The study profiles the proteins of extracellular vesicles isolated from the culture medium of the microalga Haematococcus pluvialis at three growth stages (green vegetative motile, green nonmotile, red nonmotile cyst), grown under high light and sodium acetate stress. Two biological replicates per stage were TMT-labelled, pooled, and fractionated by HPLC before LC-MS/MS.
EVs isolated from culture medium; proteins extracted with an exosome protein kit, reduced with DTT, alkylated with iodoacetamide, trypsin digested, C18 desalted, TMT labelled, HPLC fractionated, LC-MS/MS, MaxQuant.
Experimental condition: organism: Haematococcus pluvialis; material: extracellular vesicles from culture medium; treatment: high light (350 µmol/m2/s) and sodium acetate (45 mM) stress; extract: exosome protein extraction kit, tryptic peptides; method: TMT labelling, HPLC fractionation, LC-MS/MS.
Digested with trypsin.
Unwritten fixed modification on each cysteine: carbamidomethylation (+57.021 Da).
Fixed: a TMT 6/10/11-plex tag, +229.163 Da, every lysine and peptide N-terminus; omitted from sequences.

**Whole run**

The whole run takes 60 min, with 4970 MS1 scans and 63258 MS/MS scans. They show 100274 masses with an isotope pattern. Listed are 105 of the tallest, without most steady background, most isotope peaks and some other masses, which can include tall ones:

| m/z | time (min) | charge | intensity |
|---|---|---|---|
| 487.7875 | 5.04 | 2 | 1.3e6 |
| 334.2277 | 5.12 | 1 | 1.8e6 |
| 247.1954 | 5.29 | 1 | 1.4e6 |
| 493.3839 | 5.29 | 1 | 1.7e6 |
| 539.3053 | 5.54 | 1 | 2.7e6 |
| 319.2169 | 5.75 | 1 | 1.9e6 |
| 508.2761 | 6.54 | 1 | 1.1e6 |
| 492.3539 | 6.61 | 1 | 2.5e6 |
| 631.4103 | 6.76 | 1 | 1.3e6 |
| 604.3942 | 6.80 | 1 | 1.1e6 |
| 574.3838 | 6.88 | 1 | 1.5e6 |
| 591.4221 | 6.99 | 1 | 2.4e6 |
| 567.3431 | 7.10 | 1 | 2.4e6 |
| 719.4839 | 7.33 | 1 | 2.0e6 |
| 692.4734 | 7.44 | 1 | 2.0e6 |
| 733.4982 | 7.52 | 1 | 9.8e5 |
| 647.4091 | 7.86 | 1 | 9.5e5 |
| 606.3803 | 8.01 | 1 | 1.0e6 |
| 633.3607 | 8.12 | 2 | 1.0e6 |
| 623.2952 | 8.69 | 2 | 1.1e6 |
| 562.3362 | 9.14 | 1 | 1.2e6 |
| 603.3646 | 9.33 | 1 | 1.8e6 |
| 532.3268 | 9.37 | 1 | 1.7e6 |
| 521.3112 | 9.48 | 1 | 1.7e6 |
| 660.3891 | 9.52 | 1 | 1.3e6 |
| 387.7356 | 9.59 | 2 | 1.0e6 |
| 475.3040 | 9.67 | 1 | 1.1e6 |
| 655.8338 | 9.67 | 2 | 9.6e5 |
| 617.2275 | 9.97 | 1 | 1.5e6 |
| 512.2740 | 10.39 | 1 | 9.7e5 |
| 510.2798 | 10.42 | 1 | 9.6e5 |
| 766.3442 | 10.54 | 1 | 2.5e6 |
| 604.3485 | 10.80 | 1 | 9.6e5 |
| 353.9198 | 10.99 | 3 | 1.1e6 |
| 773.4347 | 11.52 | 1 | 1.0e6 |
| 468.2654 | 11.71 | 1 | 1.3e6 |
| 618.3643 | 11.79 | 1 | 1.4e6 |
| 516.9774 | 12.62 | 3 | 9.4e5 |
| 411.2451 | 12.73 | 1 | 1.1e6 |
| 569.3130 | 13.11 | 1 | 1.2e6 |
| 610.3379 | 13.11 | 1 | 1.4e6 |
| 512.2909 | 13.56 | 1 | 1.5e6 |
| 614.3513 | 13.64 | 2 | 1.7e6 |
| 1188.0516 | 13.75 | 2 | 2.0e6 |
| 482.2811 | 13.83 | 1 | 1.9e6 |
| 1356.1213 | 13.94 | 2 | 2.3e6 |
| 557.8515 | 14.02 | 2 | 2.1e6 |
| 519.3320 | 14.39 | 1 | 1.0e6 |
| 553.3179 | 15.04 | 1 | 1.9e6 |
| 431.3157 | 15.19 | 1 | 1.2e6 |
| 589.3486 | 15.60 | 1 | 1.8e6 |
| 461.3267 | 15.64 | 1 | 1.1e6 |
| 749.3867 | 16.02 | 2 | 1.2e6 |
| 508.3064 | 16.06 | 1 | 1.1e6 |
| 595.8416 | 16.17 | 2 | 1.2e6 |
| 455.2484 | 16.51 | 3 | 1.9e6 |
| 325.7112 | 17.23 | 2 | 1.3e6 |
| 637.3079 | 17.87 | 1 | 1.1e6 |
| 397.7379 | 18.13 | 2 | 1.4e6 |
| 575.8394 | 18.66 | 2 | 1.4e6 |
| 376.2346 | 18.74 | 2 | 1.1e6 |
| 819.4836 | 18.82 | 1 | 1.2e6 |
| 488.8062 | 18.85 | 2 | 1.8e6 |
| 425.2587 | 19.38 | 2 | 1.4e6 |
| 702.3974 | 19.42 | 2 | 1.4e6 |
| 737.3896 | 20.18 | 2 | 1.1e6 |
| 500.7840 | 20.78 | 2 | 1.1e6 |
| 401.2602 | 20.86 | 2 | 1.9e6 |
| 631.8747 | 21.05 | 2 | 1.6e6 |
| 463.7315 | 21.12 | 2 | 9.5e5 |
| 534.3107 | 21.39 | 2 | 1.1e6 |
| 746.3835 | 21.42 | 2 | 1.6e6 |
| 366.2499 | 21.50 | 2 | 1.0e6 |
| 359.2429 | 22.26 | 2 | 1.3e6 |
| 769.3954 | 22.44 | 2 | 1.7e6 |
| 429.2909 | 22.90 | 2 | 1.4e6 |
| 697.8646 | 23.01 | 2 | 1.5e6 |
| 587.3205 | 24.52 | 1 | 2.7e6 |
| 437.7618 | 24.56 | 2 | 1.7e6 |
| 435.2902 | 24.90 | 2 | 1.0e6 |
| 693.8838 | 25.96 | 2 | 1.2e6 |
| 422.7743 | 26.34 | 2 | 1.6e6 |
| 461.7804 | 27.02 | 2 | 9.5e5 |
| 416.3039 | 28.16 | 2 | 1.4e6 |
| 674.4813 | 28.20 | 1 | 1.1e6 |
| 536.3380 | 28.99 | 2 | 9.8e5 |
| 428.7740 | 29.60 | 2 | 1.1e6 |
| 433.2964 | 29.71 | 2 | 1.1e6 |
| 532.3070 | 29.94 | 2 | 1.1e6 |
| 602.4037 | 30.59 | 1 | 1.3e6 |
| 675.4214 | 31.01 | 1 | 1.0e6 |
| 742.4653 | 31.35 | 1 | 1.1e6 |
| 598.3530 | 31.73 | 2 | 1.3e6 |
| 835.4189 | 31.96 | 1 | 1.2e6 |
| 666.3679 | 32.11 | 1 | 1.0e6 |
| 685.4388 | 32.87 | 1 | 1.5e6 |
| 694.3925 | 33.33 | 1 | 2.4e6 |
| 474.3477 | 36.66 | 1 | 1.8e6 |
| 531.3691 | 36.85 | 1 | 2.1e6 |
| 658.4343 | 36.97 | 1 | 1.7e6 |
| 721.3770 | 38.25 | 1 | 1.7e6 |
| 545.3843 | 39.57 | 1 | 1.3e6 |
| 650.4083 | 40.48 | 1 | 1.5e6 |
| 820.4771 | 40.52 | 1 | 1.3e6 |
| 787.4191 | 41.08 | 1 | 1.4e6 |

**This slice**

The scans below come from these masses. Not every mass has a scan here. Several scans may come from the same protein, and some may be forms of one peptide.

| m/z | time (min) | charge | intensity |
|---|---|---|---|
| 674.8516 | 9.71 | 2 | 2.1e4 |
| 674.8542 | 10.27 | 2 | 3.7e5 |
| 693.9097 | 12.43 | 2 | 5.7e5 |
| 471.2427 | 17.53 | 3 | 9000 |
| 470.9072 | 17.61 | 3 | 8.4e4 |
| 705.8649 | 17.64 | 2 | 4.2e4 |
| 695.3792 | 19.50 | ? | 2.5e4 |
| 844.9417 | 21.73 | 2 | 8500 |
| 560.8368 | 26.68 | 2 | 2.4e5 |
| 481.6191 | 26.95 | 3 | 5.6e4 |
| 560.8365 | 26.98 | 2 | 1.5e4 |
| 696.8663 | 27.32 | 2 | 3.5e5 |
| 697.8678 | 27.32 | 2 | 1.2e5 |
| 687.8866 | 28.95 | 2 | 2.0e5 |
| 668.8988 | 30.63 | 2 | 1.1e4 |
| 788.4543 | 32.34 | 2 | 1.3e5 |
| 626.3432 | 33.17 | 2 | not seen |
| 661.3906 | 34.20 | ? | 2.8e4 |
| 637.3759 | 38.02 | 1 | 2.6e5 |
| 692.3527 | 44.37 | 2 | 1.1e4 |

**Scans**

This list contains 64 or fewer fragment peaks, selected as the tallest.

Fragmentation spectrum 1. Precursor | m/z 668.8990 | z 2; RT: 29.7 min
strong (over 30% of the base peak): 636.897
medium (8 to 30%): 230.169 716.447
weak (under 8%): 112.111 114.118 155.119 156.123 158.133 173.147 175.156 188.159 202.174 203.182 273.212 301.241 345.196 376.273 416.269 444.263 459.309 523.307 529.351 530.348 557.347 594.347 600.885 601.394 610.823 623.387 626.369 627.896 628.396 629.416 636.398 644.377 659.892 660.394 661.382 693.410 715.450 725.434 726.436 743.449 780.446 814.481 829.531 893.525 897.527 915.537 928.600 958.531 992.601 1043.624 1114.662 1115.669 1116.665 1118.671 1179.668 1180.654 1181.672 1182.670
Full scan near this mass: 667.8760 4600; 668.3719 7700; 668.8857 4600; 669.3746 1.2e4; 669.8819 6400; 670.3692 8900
Peptide: DVISVAM(+15.99)K
Confidence in the match: 99%
Fragment assignments: 230.169: intact tag | 345.196: b1+ | 376.273: y1+ | 416.269: a2+ | 444.263: b2+ | 459.309: y2-CH4SO+ | 523.307: y2+ | 529.351: a3+ | 530.348: y3-CH4SO+ | 557.347: b3+ | 594.347: y3+ | 626.369: b4-H2O+ | 629.416: y4-CH4SO+ | 636.897: p-CH4SO++ | 644.377: b4+ | 659.892: p-H2O++ | 660.394: p-H2O++ 13C | 693.410: y4+ | 715.450: a5+ | 716.447: y5-CH4SO+ | 725.434: b5-H2O+ | 743.449: b5+ | 780.446: y5+ | 814.481: b6+ | 829.531: y6-CH4SO+ | 893.525: y6+ | 928.600: y7-CH4SO+ | 992.601: y7+

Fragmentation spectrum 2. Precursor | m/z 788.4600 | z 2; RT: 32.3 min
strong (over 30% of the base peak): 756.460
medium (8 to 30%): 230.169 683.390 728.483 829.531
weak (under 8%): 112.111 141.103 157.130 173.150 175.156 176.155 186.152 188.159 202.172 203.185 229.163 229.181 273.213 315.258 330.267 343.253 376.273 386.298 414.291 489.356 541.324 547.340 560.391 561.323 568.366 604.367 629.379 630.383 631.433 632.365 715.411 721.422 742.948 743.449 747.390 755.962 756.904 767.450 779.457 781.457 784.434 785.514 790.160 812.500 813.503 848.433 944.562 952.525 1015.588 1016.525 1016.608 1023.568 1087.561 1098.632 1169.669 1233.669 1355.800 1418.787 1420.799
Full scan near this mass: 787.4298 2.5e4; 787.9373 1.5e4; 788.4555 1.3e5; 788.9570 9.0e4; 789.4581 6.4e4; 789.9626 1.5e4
Peptide: LAM(+15.99)ADTPAALK
Confidence in the match: 99%
Fragment assignments: 230.169: intact tag | 315.258: a1+ | 343.253: b1+ | 376.273: y1+ | 386.298: a2+ | 414.291: b2+ | 489.356: y2+ | 560.391: y3+ | 561.323: b3+ | 568.366: b4-CH4SO+ | 604.367: a4+ | 631.433: y4+ | 632.365: b4+ | 683.390: b5-CH4SO+ | 728.483: y5+ | 747.390: b5+ | 756.460: p-CH4SO++ | 779.457: p-H2O++ | 784.434: b6-CH4SO+ | 812.500: y6-NH3+ | 829.531: y6+ | 848.433: b6+ | 944.562: y7+ | 952.525: b8-CH4SO+ | 1015.588: y8+ | 1016.525: b8+ | 1023.568: b9-CH4SO+ | 1087.561: b9+ | 1098.632: y9-CH4SO+ | 1169.669: y10-CH4SO+ | 1233.669: y10+

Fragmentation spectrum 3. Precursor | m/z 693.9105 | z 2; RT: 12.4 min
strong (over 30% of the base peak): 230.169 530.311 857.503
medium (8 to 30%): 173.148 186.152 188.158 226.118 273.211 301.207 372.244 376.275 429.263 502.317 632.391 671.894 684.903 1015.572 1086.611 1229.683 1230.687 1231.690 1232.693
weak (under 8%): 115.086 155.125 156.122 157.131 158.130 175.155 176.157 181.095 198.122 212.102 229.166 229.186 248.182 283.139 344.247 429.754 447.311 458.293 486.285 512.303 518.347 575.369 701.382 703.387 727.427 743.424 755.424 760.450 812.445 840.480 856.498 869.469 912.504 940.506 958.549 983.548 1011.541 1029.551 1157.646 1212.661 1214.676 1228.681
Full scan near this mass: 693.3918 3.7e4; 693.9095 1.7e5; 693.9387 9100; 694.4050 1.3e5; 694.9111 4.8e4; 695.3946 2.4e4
Peptide: AAGTPQGGAAK
Confidence in the match: 99%
Fragment assignments: 198.122: PQ-CO internal | 226.118: PQ internal | 230.169: intact tag | 273.211: a1+ | 283.139: PQG internal | 301.207: b1+ | 344.247: a2+ | 372.244: b2+ | 376.275: y1+ | 429.263: b3+ | 447.311: y2+ | 502.317: a4+ | 512.303: b4-H2O+ | 518.347: y3+ | 530.311: b4+ | 575.369: y4+ | 632.391: y5+ | 684.903: p-H2O++ | 727.427: a6+ | 743.424: y6-NH3+ | 755.424: b6+ | 760.450: y6+ | 812.445: b7+ | 840.480: y7-NH3+ | 857.503: y7+ | 869.469: b8+ | 912.504: a9+ | 940.506: b9+ | 958.549: y8+ | 983.548: a10+ | 1011.541: b10+ | 1015.572: y9+ | 1086.611: y10+

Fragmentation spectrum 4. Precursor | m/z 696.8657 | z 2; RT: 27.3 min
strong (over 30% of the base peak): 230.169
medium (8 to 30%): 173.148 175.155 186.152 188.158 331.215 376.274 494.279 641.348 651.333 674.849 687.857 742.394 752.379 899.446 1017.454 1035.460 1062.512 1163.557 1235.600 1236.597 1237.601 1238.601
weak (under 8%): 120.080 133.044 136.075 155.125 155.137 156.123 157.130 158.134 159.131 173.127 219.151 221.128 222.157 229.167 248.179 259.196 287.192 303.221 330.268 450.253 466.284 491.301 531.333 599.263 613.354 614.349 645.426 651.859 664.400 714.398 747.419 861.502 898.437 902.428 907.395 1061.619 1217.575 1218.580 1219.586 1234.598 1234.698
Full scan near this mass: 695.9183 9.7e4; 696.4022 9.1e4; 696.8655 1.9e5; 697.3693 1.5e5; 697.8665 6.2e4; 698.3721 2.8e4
Peptide: TYFTCDK
Confidence in the match: 90%
Fragment assignments: 120.080: immonium F | 133.044: immonium C(cam) | 136.075: immonium Y | 230.169: intact tag | 303.221: a1+ | 331.215: b1+ | 376.274: y1+ | 466.284: a2+ | 491.301: y2+ | 494.279: b2+ | 613.354: a3+ | 641.348: b3+ | 651.333: y3+ | 687.857: p-H2O++ | 714.398: a4+ | 742.394: b4+ | 752.379: y4+ | 899.446: y5+ | 902.428: b5+ | 1017.454: b6+ | 1062.512: y6+

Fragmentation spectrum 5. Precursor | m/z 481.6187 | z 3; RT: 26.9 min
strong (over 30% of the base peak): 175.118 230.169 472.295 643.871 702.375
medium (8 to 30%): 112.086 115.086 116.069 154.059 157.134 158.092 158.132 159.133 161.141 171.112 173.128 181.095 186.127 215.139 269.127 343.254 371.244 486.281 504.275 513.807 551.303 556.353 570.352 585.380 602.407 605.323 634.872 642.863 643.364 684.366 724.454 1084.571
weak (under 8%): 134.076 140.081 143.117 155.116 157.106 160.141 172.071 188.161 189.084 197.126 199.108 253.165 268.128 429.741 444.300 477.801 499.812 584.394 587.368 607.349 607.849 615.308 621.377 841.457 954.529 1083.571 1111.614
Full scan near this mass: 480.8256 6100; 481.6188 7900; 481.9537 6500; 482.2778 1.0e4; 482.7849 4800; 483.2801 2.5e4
Peptide: IELRPTSIER
Confidence in the match: 99%
Fragment assignments: 112.086: immonium R-NH3 | 157.106: y1-H2O+ | 158.092: y1-NH3+ | 171.112: PT-CO internal | 175.118: y1+ | 181.095: PT-H2O internal | 189.084: TS internal | 199.108: PT internal | 230.169: intact tag | 343.254: b1+ | 371.244: b4++ | 429.741: y7++ | 444.300: a2+ | 472.295: b2+ | 486.281: y8++ | 504.275: y4+ | 513.807: b7++ | 570.352: b8++ | 585.380: b3+ | 605.323: y5+ | 634.872: b9++ | 684.366: y6-H2O+ | 702.375: y6+ | 724.454: b4-NH3+ | 841.457: y7-NH3+ | 954.529: y8-NH3+ | 1083.571: y9-NH3+

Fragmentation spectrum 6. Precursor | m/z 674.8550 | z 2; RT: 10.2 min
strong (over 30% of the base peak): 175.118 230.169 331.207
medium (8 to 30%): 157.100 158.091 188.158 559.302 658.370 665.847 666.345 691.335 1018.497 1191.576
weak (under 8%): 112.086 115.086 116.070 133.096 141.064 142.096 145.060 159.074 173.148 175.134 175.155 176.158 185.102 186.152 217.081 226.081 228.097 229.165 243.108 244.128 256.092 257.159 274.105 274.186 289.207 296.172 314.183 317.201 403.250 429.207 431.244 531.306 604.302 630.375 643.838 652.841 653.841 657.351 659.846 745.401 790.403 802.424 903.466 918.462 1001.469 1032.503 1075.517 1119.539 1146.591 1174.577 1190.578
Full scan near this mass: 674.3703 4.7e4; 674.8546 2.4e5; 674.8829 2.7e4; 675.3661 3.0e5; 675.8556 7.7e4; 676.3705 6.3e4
Peptide: SNQVSGTDGVR
Confidence in the match: 99%
Fragment assignments: 112.086: immonium R-NH3 | 141.064: GT-H2O internal | 145.060: SG internal | 158.091: y1-NH3+ | 159.074: GT internal | 175.118: y1+ | 217.081: TD internal | 230.169: intact tag | 243.108: NQ internal | 244.128: VSG internal | 256.092: GTD-H2O internal | 257.159: y2-NH3+ | 274.105: GTD internal | 274.186: y2+ | 289.207: a1+ | 314.183: y3-NH3+ | 317.201: b1+ | 331.207: y3+ | 403.250: a2+ | 429.207: y4-NH3+ | 431.244: b2+ | 531.306: a3+ | 559.302: b3+ | 604.302: y6+ | 630.375: a4+ | 658.370: b4+ | 665.847: p-H2O++ | 666.345: p-NH3++ | 691.335: y7+ | 745.401: b5+ | 790.403: y8+ | 802.424: b6+ | 903.466: b7+ | 918.462: y9+ | 1001.469: b8-NH3+ | 1018.497: b8+ | 1032.503: y10+ | 1075.517: b9+ | 1146.591: a10+ | 1174.577: b10+

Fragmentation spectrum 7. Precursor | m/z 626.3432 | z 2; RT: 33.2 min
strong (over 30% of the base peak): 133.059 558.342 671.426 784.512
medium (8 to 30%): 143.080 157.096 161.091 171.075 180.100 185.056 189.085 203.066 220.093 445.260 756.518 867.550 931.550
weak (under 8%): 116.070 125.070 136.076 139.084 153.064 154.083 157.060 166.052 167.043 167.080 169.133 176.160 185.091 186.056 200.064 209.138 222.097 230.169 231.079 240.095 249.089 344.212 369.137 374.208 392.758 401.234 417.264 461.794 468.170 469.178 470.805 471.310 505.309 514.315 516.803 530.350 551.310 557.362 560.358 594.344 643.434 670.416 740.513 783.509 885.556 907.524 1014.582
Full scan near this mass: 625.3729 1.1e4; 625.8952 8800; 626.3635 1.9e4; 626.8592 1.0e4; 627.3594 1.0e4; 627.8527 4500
Peptide: NTLIIM(+15.99)TSN
Confidence in the match: 99%
Fragment assignments: 133.059: y1+ | 161.091: TS-CO internal | 171.075: TS-H2O internal | 189.085: TS internal | 203.066: y2-NH3+ | 220.093: y2+ | 230.169: intact tag | 231.079: M(+15.99)T-H2O internal | 249.089: M(+15.99)T internal | 344.212: b1+ | 374.208: IIM(+15.99) internal | 417.264: a2+ | 445.260: b2+ | 468.170: y4+ | 530.350: a3+ | 558.342: b3+ | 594.344: p-CH4SO++ | 643.434: a4+ | 671.426: b4+ | 756.518: a5+ | 784.512: b5+ | 867.550: b6-CH4SO+ | 931.550: b6+ | 1014.582: b7-H2O+

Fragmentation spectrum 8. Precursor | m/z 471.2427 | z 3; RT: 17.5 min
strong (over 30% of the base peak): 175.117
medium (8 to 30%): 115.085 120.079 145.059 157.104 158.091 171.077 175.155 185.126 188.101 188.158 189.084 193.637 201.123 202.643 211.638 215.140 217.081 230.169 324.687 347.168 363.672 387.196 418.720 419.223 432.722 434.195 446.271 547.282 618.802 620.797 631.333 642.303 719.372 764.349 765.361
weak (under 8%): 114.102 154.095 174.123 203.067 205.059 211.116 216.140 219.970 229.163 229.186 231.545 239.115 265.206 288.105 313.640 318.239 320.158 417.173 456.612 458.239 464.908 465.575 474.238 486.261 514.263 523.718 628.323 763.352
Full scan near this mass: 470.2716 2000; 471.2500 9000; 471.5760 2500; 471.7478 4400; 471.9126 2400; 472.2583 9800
Peptide: RFDSELSGDR isolated at M+1
Confidence in the match: 99%
Fragment assignments: 120.079: immonium F | 158.091: y1-NH3+ | 175.117: y1+ | 193.637: b1++ | 230.169: intact tag | 324.687: b3++ | 347.168: y3+ | 417.173: y4-NH3+ | 432.722: b5++ | 434.195: y4+ | 464.908: p-H2O+++ | 547.282: y5+ | 618.802: b9++ | 631.333: b3-NH3+ | 763.352: y7+ | 764.349: y7+ 13C

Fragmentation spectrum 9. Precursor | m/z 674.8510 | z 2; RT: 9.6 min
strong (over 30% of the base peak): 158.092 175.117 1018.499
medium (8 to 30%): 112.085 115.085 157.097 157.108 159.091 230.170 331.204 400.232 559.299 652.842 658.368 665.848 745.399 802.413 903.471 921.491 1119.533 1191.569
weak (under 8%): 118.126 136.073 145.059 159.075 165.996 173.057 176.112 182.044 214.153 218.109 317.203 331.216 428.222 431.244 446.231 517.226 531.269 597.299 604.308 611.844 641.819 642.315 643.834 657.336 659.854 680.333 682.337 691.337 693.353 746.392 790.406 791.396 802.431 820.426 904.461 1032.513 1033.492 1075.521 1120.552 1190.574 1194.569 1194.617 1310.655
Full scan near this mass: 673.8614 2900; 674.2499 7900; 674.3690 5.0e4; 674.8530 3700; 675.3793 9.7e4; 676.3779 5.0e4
Same precursor as scan 6. Shared peaks include that scan's b8+, b9+, y1+, y3+, y6+, y7+, y8+ and y10+.
Peptide: SNQVSGTDGVR
Confidence in the match: 99%
Fragment assignments: 112.085: immonium R-NH3 | 145.059: SG internal | 157.097: GV internal | 157.108: y1-H2O+ | 158.092: y1-NH3+ | 159.075: GT internal | 173.057: DG internal | 175.117: y1+ | 230.170: intact tag | 317.203: b1+ | 331.204: y3+ | 428.222: y4-H2O+ | 431.244: b2+ | 446.231: y4+ | 559.299: b3+ | 604.308: y6+ | 658.368: b4+ | 665.848: p-H2O++ | 691.337: y7+ | 745.399: b5+ | 790.406: y8+ | 802.431: b6+ | 903.471: b7+ | 1018.499: b8+ | 1032.513: y10+ | 1075.521: b9+

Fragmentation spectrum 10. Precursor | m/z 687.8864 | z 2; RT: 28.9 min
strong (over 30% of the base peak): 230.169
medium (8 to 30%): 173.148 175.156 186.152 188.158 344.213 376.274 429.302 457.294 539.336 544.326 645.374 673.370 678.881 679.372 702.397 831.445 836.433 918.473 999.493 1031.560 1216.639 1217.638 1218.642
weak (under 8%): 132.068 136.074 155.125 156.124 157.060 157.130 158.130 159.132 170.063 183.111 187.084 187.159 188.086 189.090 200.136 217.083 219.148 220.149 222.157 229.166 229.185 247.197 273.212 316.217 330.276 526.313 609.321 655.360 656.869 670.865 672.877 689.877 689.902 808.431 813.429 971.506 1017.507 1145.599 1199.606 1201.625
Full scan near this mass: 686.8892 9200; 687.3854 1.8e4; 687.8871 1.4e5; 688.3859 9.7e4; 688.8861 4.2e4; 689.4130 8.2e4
Peptide: NLSEYYK
Confidence in the match: 99%
Fragment assignments: 136.074: immonium Y | 217.083: SE internal | 230.169: intact tag | 316.217: a1+ | 344.213: b1+ | 376.274: y1+ | 429.302: a2+ | 457.294: b2+ | 526.313: b3-H2O+ | 539.336: y2+ | 544.326: b3+ | 645.374: a4+ | 655.360: b4-H2O+ | 673.370: b4+ | 678.881: p-H2O++ | 679.372: p-NH3++ | 702.397: y3+ | 808.431: a5+ | 813.429: y4-H2O+ | 831.445: y4+ | 836.433: b5+ | 918.473: y5+ | 999.493: b6+ | 1031.560: y6+

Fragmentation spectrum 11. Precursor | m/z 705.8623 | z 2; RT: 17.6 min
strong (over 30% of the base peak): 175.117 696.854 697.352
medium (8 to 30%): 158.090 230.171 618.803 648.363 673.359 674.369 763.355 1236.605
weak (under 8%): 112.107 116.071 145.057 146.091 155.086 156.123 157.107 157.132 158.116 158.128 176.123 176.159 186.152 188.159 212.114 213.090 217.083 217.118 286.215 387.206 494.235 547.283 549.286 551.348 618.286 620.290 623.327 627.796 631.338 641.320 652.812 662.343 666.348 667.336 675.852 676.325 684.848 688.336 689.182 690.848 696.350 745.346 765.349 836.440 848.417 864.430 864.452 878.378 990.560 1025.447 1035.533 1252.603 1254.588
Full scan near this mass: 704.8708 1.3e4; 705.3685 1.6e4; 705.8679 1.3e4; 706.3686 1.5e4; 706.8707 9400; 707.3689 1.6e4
Peptide: RFDSELSGDR
Confidence in the match: 98%
Fragment assignments: 157.107: y1-H2O+ | 158.090: y1-NH3+ | 175.117: y1+ | 176.123: y1+ 13C | 217.083: SE internal | 230.171: intact tag | 547.283: y5+ | 618.803: b9++ | 631.338: b3-NH3+ | 648.363: b3+ | 676.325: y6+ | 696.854: p-H2O++ | 697.352: p-NH3++ | 745.346: y7-H2O+ | 763.355: y7+ | 836.440: a5+ | 864.452: b5+ | 878.378: y8+ | 1025.447: y9+ | 1236.605: b9+

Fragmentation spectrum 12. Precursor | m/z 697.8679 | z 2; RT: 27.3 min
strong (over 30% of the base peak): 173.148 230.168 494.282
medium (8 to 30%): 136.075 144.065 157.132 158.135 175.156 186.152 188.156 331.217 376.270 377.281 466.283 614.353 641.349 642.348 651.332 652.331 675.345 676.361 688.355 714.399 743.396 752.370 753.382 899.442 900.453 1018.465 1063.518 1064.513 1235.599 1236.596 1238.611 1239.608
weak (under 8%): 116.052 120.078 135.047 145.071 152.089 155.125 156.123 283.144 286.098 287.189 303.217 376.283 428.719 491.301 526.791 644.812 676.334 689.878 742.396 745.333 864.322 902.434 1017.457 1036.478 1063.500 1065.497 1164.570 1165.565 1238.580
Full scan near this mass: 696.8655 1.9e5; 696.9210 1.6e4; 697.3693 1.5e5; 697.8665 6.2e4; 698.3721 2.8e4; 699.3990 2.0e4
Peptide: TYFTCDK isolated at M+2
Confidence in the match: 99%
Fragment assignments: 120.078: immonium F | 136.075: immonium Y | 230.168: intact tag | 303.217: a1+ | 331.217: b1+ | 376.270: y1+ | 466.283: a2+ | 491.301: y2+ | 494.282: b2+ | 641.349: b3+ | 642.348: b3+ 13C | 651.332: y3+ | 652.331: y3+ 13C | 688.355: p-NH3++ | 714.399: a4+ | 742.396: b4+ | 743.396: b4+ 13C | 752.370: y4+ | 899.442: y5+ | 900.453: y5+ 13C | 902.434: b5+ | 1017.457: b6+ | 1018.465: b6+ 13C

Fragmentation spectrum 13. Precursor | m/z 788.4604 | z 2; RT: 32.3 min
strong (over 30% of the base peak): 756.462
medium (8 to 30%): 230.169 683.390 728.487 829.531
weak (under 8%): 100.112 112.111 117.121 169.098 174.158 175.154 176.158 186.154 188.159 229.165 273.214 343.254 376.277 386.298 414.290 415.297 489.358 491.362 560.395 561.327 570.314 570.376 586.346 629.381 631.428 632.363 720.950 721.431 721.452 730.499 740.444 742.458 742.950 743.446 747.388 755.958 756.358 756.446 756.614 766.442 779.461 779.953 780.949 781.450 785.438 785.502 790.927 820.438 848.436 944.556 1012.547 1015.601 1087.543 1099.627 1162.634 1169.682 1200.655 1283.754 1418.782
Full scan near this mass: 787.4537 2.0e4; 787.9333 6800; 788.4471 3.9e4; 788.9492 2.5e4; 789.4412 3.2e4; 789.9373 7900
Same precursor as scan 2 and at about the same time. Shared peaks include that scan's y1+, y2+, y3+, y4+, y5+, y6+, y7+ and y8+.
Peptide: LAM(+15.99)ADTPAALK
Confidence in the match: 99%
Fragment assignments: 230.169: intact tag | 343.254: b1+ | 376.277: y1+ | 386.298: a2+ | 414.290: b2+ | 489.358: y2+ | 560.395: y3+ | 561.327: b3+ | 631.428: y4+ | 632.363: b4+ | 683.390: b5-CH4SO+ | 728.487: y5+ | 747.388: b5+ | 756.462: p-CH4SO++ | 779.461: p-H2O++ | 779.953: p-NH3++ | 820.438: a6+ | 829.531: y6+ | 848.436: b6+ | 944.556: y7+ | 1015.601: y8+ | 1162.634: y9+ | 1200.655: b10+

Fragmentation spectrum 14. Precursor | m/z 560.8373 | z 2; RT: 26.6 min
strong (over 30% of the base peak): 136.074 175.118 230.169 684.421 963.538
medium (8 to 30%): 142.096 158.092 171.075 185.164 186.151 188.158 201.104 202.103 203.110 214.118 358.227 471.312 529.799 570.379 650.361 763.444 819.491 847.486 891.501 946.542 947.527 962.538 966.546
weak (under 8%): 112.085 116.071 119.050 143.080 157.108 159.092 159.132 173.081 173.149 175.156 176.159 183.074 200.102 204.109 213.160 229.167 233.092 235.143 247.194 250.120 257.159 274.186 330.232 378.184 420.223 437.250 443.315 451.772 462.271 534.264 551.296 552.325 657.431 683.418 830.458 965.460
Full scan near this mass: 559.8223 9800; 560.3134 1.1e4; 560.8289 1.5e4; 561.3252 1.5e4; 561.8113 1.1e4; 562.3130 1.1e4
Peptide: QLVNYVR
Confidence in the match: 99%
Fragment assignments: 136.074: immonium Y | 157.108: y1-H2O+ | 158.092: y1-NH3+ | 175.118: y1+ | 185.164: LV-CO internal | 213.160: LV internal | 214.118: VN internal | 230.169: intact tag | 257.159: y2-NH3+ | 274.186: y2+ | 330.232: a1+ | 358.227: b1+ | 420.223: y3-NH3+ | 437.250: y3+ | 443.315: a2+ | 471.312: b2+ | 534.264: y4-NH3+ | 551.296: y4+ | 552.325: p-NH3++ | 570.379: b3+ | 650.361: y5+ | 684.421: b4+ | 763.444: y6+ | 819.491: a5+ | 830.458: b5-NH3+ | 847.486: b5+

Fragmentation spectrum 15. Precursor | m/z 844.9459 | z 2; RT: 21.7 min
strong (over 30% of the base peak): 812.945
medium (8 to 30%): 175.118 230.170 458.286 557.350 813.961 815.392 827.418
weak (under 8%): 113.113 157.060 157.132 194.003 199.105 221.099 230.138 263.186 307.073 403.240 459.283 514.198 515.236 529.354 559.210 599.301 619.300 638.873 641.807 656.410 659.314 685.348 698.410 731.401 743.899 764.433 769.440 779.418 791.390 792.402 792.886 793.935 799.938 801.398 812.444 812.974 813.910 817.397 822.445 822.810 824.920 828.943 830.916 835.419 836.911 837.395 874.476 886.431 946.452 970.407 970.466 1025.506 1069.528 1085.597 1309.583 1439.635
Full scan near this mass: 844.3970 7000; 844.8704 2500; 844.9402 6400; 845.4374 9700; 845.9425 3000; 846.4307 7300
Peptide: EVVVM(+15.99)ANPETQAR
Confidence in the match: 90%
Fragment assignments: 175.118: y1+ | 230.170: intact tag | 458.286: b2+ | 529.354: a3+ | 557.350: b3+ | 656.410: b4+ | 812.945: p-CH4SO++ | 815.392: y7+ | 874.476: b6+ | 886.431: y8+ | 1085.597: b8+

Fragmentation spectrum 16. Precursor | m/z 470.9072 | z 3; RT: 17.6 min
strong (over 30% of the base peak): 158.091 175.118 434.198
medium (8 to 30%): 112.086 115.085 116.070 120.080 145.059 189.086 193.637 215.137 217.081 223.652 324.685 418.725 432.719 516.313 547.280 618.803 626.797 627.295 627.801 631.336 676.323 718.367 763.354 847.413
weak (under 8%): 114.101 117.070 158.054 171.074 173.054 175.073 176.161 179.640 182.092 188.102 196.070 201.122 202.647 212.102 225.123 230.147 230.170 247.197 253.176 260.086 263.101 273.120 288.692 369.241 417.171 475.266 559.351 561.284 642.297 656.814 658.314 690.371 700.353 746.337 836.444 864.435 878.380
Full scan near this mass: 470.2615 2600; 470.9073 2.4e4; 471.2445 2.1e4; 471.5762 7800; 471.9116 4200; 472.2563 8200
Same neutral mass as scan 11, in a different charge state and at about the same time. Shared peaks include that scan's b5+, b9++, y1+, y5+, y6+, y7+ and y8+.
Peptide: RFDSELSGDR
Confidence in the match: 99%
Fragment assignments: 112.086: immonium R-NH3 | 120.080: immonium F | 145.059: SG internal | 158.091: y1-NH3+ | 173.054: GD internal | 175.118: y1+ | 189.086: SE-CO internal | 193.637: b1++ | 201.122: LS internal | 217.081: SE internal | 230.170: intact tag | 260.086: SGD internal | 263.101: FD internal | 273.120: y2-NH3+ | 324.685: b3++ | 417.171: y4-NH3+ | 432.719: b5++ | 434.198: y4+ | 516.313: b2-NH3+ | 547.280: y5+ | 561.284: b8++ | 618.803: b9++ | 631.336: b3-NH3+ | 658.314: y6-H2O+ | 676.323: y6+ | 718.367: b4-NH3+ | 763.354: y7+ | 836.444: a5+ | 847.413: b5-NH3+ | 864.435: b5+ | 878.380: y8+

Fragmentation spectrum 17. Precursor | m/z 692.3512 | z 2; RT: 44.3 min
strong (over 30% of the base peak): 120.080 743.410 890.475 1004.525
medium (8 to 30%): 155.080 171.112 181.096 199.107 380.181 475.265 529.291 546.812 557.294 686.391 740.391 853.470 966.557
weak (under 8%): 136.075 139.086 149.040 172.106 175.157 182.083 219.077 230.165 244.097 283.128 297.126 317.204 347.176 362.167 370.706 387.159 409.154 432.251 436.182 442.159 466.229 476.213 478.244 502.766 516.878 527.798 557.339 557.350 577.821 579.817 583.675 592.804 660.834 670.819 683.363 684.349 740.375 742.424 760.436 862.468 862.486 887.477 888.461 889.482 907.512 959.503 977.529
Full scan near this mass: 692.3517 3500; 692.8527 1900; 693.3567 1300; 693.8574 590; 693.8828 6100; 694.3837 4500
Peptide: LVDEGFNPTY
Confidence in the match: 99%
Fragment assignments: 120.080: immonium F | 136.075: immonium Y | 171.112: PT-CO internal | 181.096: PT-H2O internal | 182.083: y1+ | 199.107: PT internal | 283.128: y2+ | 362.167: y3-H2O+ | 380.181: y3+ | 476.213: y4-H2O+ | 557.350: b3+ | 686.391: b4+ | 743.410: b5+ | 862.486: a6+ | 890.475: b6+ | 1004.525: b7+

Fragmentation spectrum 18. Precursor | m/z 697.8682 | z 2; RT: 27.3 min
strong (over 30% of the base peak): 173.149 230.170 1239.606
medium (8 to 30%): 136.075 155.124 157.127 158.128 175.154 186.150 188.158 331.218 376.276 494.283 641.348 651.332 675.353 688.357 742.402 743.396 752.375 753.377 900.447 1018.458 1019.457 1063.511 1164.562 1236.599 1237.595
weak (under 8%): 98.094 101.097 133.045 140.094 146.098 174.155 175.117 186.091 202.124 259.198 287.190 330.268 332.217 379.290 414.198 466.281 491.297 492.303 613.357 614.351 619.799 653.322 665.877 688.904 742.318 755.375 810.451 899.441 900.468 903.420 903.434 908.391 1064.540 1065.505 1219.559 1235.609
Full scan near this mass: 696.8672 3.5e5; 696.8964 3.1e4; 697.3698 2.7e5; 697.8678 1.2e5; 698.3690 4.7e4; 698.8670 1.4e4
Peptide: TYFTCDK isolated at M+2
Confidence in the match: 99%
Fragment assignments: 136.075: immonium Y | 230.170: intact tag | 331.218: b1+ | 376.276: y1+ | 466.281: a2+ | 491.297: y2+ | 494.283: b2+ | 613.357: a3+ | 641.348: b3+ | 651.332: y3+ | 688.357: p-NH3++ | 742.402: b4+ | 752.375: y4+ | 753.377: y4+ 13C | 899.441: y5+ | 900.447: y5+ 13C

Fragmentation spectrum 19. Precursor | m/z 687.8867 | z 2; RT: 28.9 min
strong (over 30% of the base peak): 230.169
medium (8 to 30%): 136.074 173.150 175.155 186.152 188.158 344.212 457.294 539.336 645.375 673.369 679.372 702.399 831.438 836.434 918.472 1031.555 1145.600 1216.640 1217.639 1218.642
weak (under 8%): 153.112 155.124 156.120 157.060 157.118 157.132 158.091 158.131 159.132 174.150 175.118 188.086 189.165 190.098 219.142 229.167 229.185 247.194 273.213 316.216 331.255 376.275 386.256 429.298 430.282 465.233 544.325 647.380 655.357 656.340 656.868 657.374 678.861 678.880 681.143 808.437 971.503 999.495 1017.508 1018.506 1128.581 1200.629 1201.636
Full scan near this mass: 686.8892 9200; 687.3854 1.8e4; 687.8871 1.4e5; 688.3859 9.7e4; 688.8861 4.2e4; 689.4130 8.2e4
Same precursor as scan 10 and at about the same time. The peaks in common include that scan's b5+, b6+, y1+, y2+, y3+, y4+, y5+ and y6+.
Peptide: NLSEYYK
Confidence in the match: 99%
Fragment assignments: 136.074: immonium Y | 230.169: intact tag | 316.216: a1+ | 344.212: b1+ | 376.275: y1+ | 429.298: a2+ | 457.294: b2+ | 539.336: y2+ | 544.325: b3+ | 645.375: a4+ | 655.357: b4-H2O+ | 656.340: b4-NH3+ | 673.369: b4+ | 678.880: p-H2O++ | 679.372: p-NH3++ | 702.399: y3+ | 808.437: a5+ | 831.438: y4+ | 836.434: b5+ | 918.472: y5+ | 971.503: a6+ | 999.495: b6+ | 1031.555: y6+

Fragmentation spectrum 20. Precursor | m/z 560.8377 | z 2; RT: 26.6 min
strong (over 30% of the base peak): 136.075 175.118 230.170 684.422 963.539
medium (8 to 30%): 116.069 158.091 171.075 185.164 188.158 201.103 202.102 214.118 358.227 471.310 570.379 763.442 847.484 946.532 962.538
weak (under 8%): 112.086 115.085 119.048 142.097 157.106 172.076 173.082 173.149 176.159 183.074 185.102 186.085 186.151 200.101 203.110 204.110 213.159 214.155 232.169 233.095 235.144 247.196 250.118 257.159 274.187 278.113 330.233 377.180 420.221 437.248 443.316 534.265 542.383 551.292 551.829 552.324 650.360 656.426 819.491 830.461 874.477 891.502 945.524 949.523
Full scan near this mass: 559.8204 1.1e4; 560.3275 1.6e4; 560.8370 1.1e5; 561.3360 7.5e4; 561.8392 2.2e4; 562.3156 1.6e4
Same precursor as scan 14 and at about the same time. Shared peaks include that scan's b4+, b5+, y1+, y2+, y3+, y4+, y5+ and y6+.
Peptide: QLVNYVR
Confidence in the match: 99%
Fragment assignments: 112.086: immonium R-NH3 | 136.075: immonium Y | 157.106: y1-H2O+ | 158.091: y1-NH3+ | 175.118: y1+ | 185.164: LV-CO internal | 213.159: LV internal | 214.118: VN internal | 230.170: intact tag | 250.118: NY-CO internal | 257.159: y2-NH3+ | 274.187: y2+ | 278.113: NY internal | 330.233: a1+ | 358.227: b1+ | 377.180: VNY internal | 420.221: y3-NH3+ | 437.248: y3+ | 443.316: a2+ | 471.310: b2+ | 534.265: y4-NH3+ | 542.383: a3+ | 551.292: y4+ | 551.829: p-H2O++ | 552.324: p-NH3++ | 570.379: b3+ | 650.360: y5+ | 656.426: a4+ | 684.422: b4+ | 763.442: y6+ | 819.491: a5+ | 830.461: b5-NH3+ | 847.484: b5+

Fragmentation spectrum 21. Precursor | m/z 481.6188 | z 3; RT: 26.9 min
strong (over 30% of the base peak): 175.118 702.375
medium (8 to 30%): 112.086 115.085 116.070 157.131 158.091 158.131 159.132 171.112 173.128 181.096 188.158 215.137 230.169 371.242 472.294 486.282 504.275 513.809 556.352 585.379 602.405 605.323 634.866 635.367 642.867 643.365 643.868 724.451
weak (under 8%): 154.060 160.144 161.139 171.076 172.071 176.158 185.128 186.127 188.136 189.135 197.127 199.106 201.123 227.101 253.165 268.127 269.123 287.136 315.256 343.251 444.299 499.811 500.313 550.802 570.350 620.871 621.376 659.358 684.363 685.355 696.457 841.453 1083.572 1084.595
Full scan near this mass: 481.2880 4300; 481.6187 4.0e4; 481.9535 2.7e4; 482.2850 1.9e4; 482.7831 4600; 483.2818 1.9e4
The same precursor as scan 5 and at about the same time. Recurring here: scan 5's b7++, b8++, b9++, y1+, y4+, y5+, y6+ and y8++.
Peptide: IELRPTSIER
Confidence in the match: 99%
Fragment assignments: 112.086: immonium R-NH3 | 158.091: y1-NH3+ | 171.112: PT-CO internal | 173.128: SI-CO internal | 175.118: y1+ | 181.096: PT-H2O internal | 199.106: PT internal | 201.123: SI internal | 230.169: intact tag | 287.136: y2-NH3+ | 315.256: a1+ | 343.251: b1+ | 371.242: b4++ | 444.299: a2+ | 472.294: b2+ | 486.282: y8++ | 504.275: y4+ | 513.809: b7++ | 550.802: y9++ | 570.350: b8++ | 585.379: b3+ | 605.323: y5+ | 634.866: b9++ | 635.367: b9++ 13C | 684.363: y6-H2O+ | 685.355: y6-NH3+ | 702.375: y6+ | 724.451: b4-NH3+ | 841.453: y7-NH3+ | 1083.572: y9-NH3+

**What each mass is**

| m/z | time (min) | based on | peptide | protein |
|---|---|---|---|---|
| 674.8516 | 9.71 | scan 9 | SNQVSGTDGVR | Calx-beta domain-containing protein (A0A6A0AA59) |
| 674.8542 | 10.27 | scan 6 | SNQVSGTDGVR | Calx-beta domain-containing protein (A0A6A0AA59) |
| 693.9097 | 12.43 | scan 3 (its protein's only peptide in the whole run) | AAGTPQGGAAK | High light-induced nuclease (A0A699YJ00) (rests on one peptide) |
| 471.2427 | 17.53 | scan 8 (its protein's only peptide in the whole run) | RFDSELSGDR isolated at M+1 | 26S protease regulatory subunit 6A (A0A6A0A1P0) (rests on one peptide) |
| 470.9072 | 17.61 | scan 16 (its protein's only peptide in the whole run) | RFDSELSGDR | 26S protease regulatory subunit 6A (A0A6A0A1P0) (rests on one peptide) |
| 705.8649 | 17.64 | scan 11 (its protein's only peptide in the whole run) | RFDSELSGDR | 26S protease regulatory subunit 6A (A0A6A0A1P0) (rests on one peptide) |
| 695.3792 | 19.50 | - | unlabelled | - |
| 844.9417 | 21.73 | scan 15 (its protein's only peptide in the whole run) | EVVVM(+15.99)ANPETQAR | Uncharacterized protein (A0A699ZX77) (rests on one peptide) |
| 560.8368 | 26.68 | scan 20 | QLVNYVR | rps4 |
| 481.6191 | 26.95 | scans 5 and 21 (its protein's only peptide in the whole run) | IELRPTSIER | mannose-1-phosphate guanylyltransferase (A0A699YF52) (rests on one peptide) |
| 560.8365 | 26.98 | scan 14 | QLVNYVR | rps4 |
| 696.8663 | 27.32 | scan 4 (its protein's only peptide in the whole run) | TYFTCDK | PSI domain-containing protein (A0A699ZPL3) (rests on one peptide) |
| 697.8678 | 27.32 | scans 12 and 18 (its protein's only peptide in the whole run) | TYFTCDK isolated at M+2 | PSI domain-containing protein (A0A699ZPL3) (rests on one peptide) |
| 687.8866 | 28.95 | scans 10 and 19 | NLSEYYK | rps4 |
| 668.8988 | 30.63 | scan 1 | DVISVAM(+15.99)K | rps4 |
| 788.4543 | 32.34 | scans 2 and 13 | LAM(+15.99)ADTPAALK | Glycosyltransferase-like protein LARGE2 (A0A6A0AE02) |
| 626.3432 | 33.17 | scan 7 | NTLIIM(+15.99)TSN | UVR domain-containing protein (A0A6A0A789) |
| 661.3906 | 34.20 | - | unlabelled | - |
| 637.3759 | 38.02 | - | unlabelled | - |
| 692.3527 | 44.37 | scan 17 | LVDEGFNPTY | UVR domain-containing protein (A0A6A0A789) |

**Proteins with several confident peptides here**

- Scans 1, 10, 14, 19 and 20: 3 peptides of Small ribosomal subunit protein uS4c (rps4, A0A0S2IDM2, Haematococcus lacustris). These scans cover residues 85-91, 155-162 and 172-178 of its 269 residues.
- Scans 7 and 17: 2 peptides of UVR domain-containing protein (HaLaN_26979, A0A6A0A789, Haematococcus lacustris). These scans cover residues 291-299 and 364-373 of its 436 residues.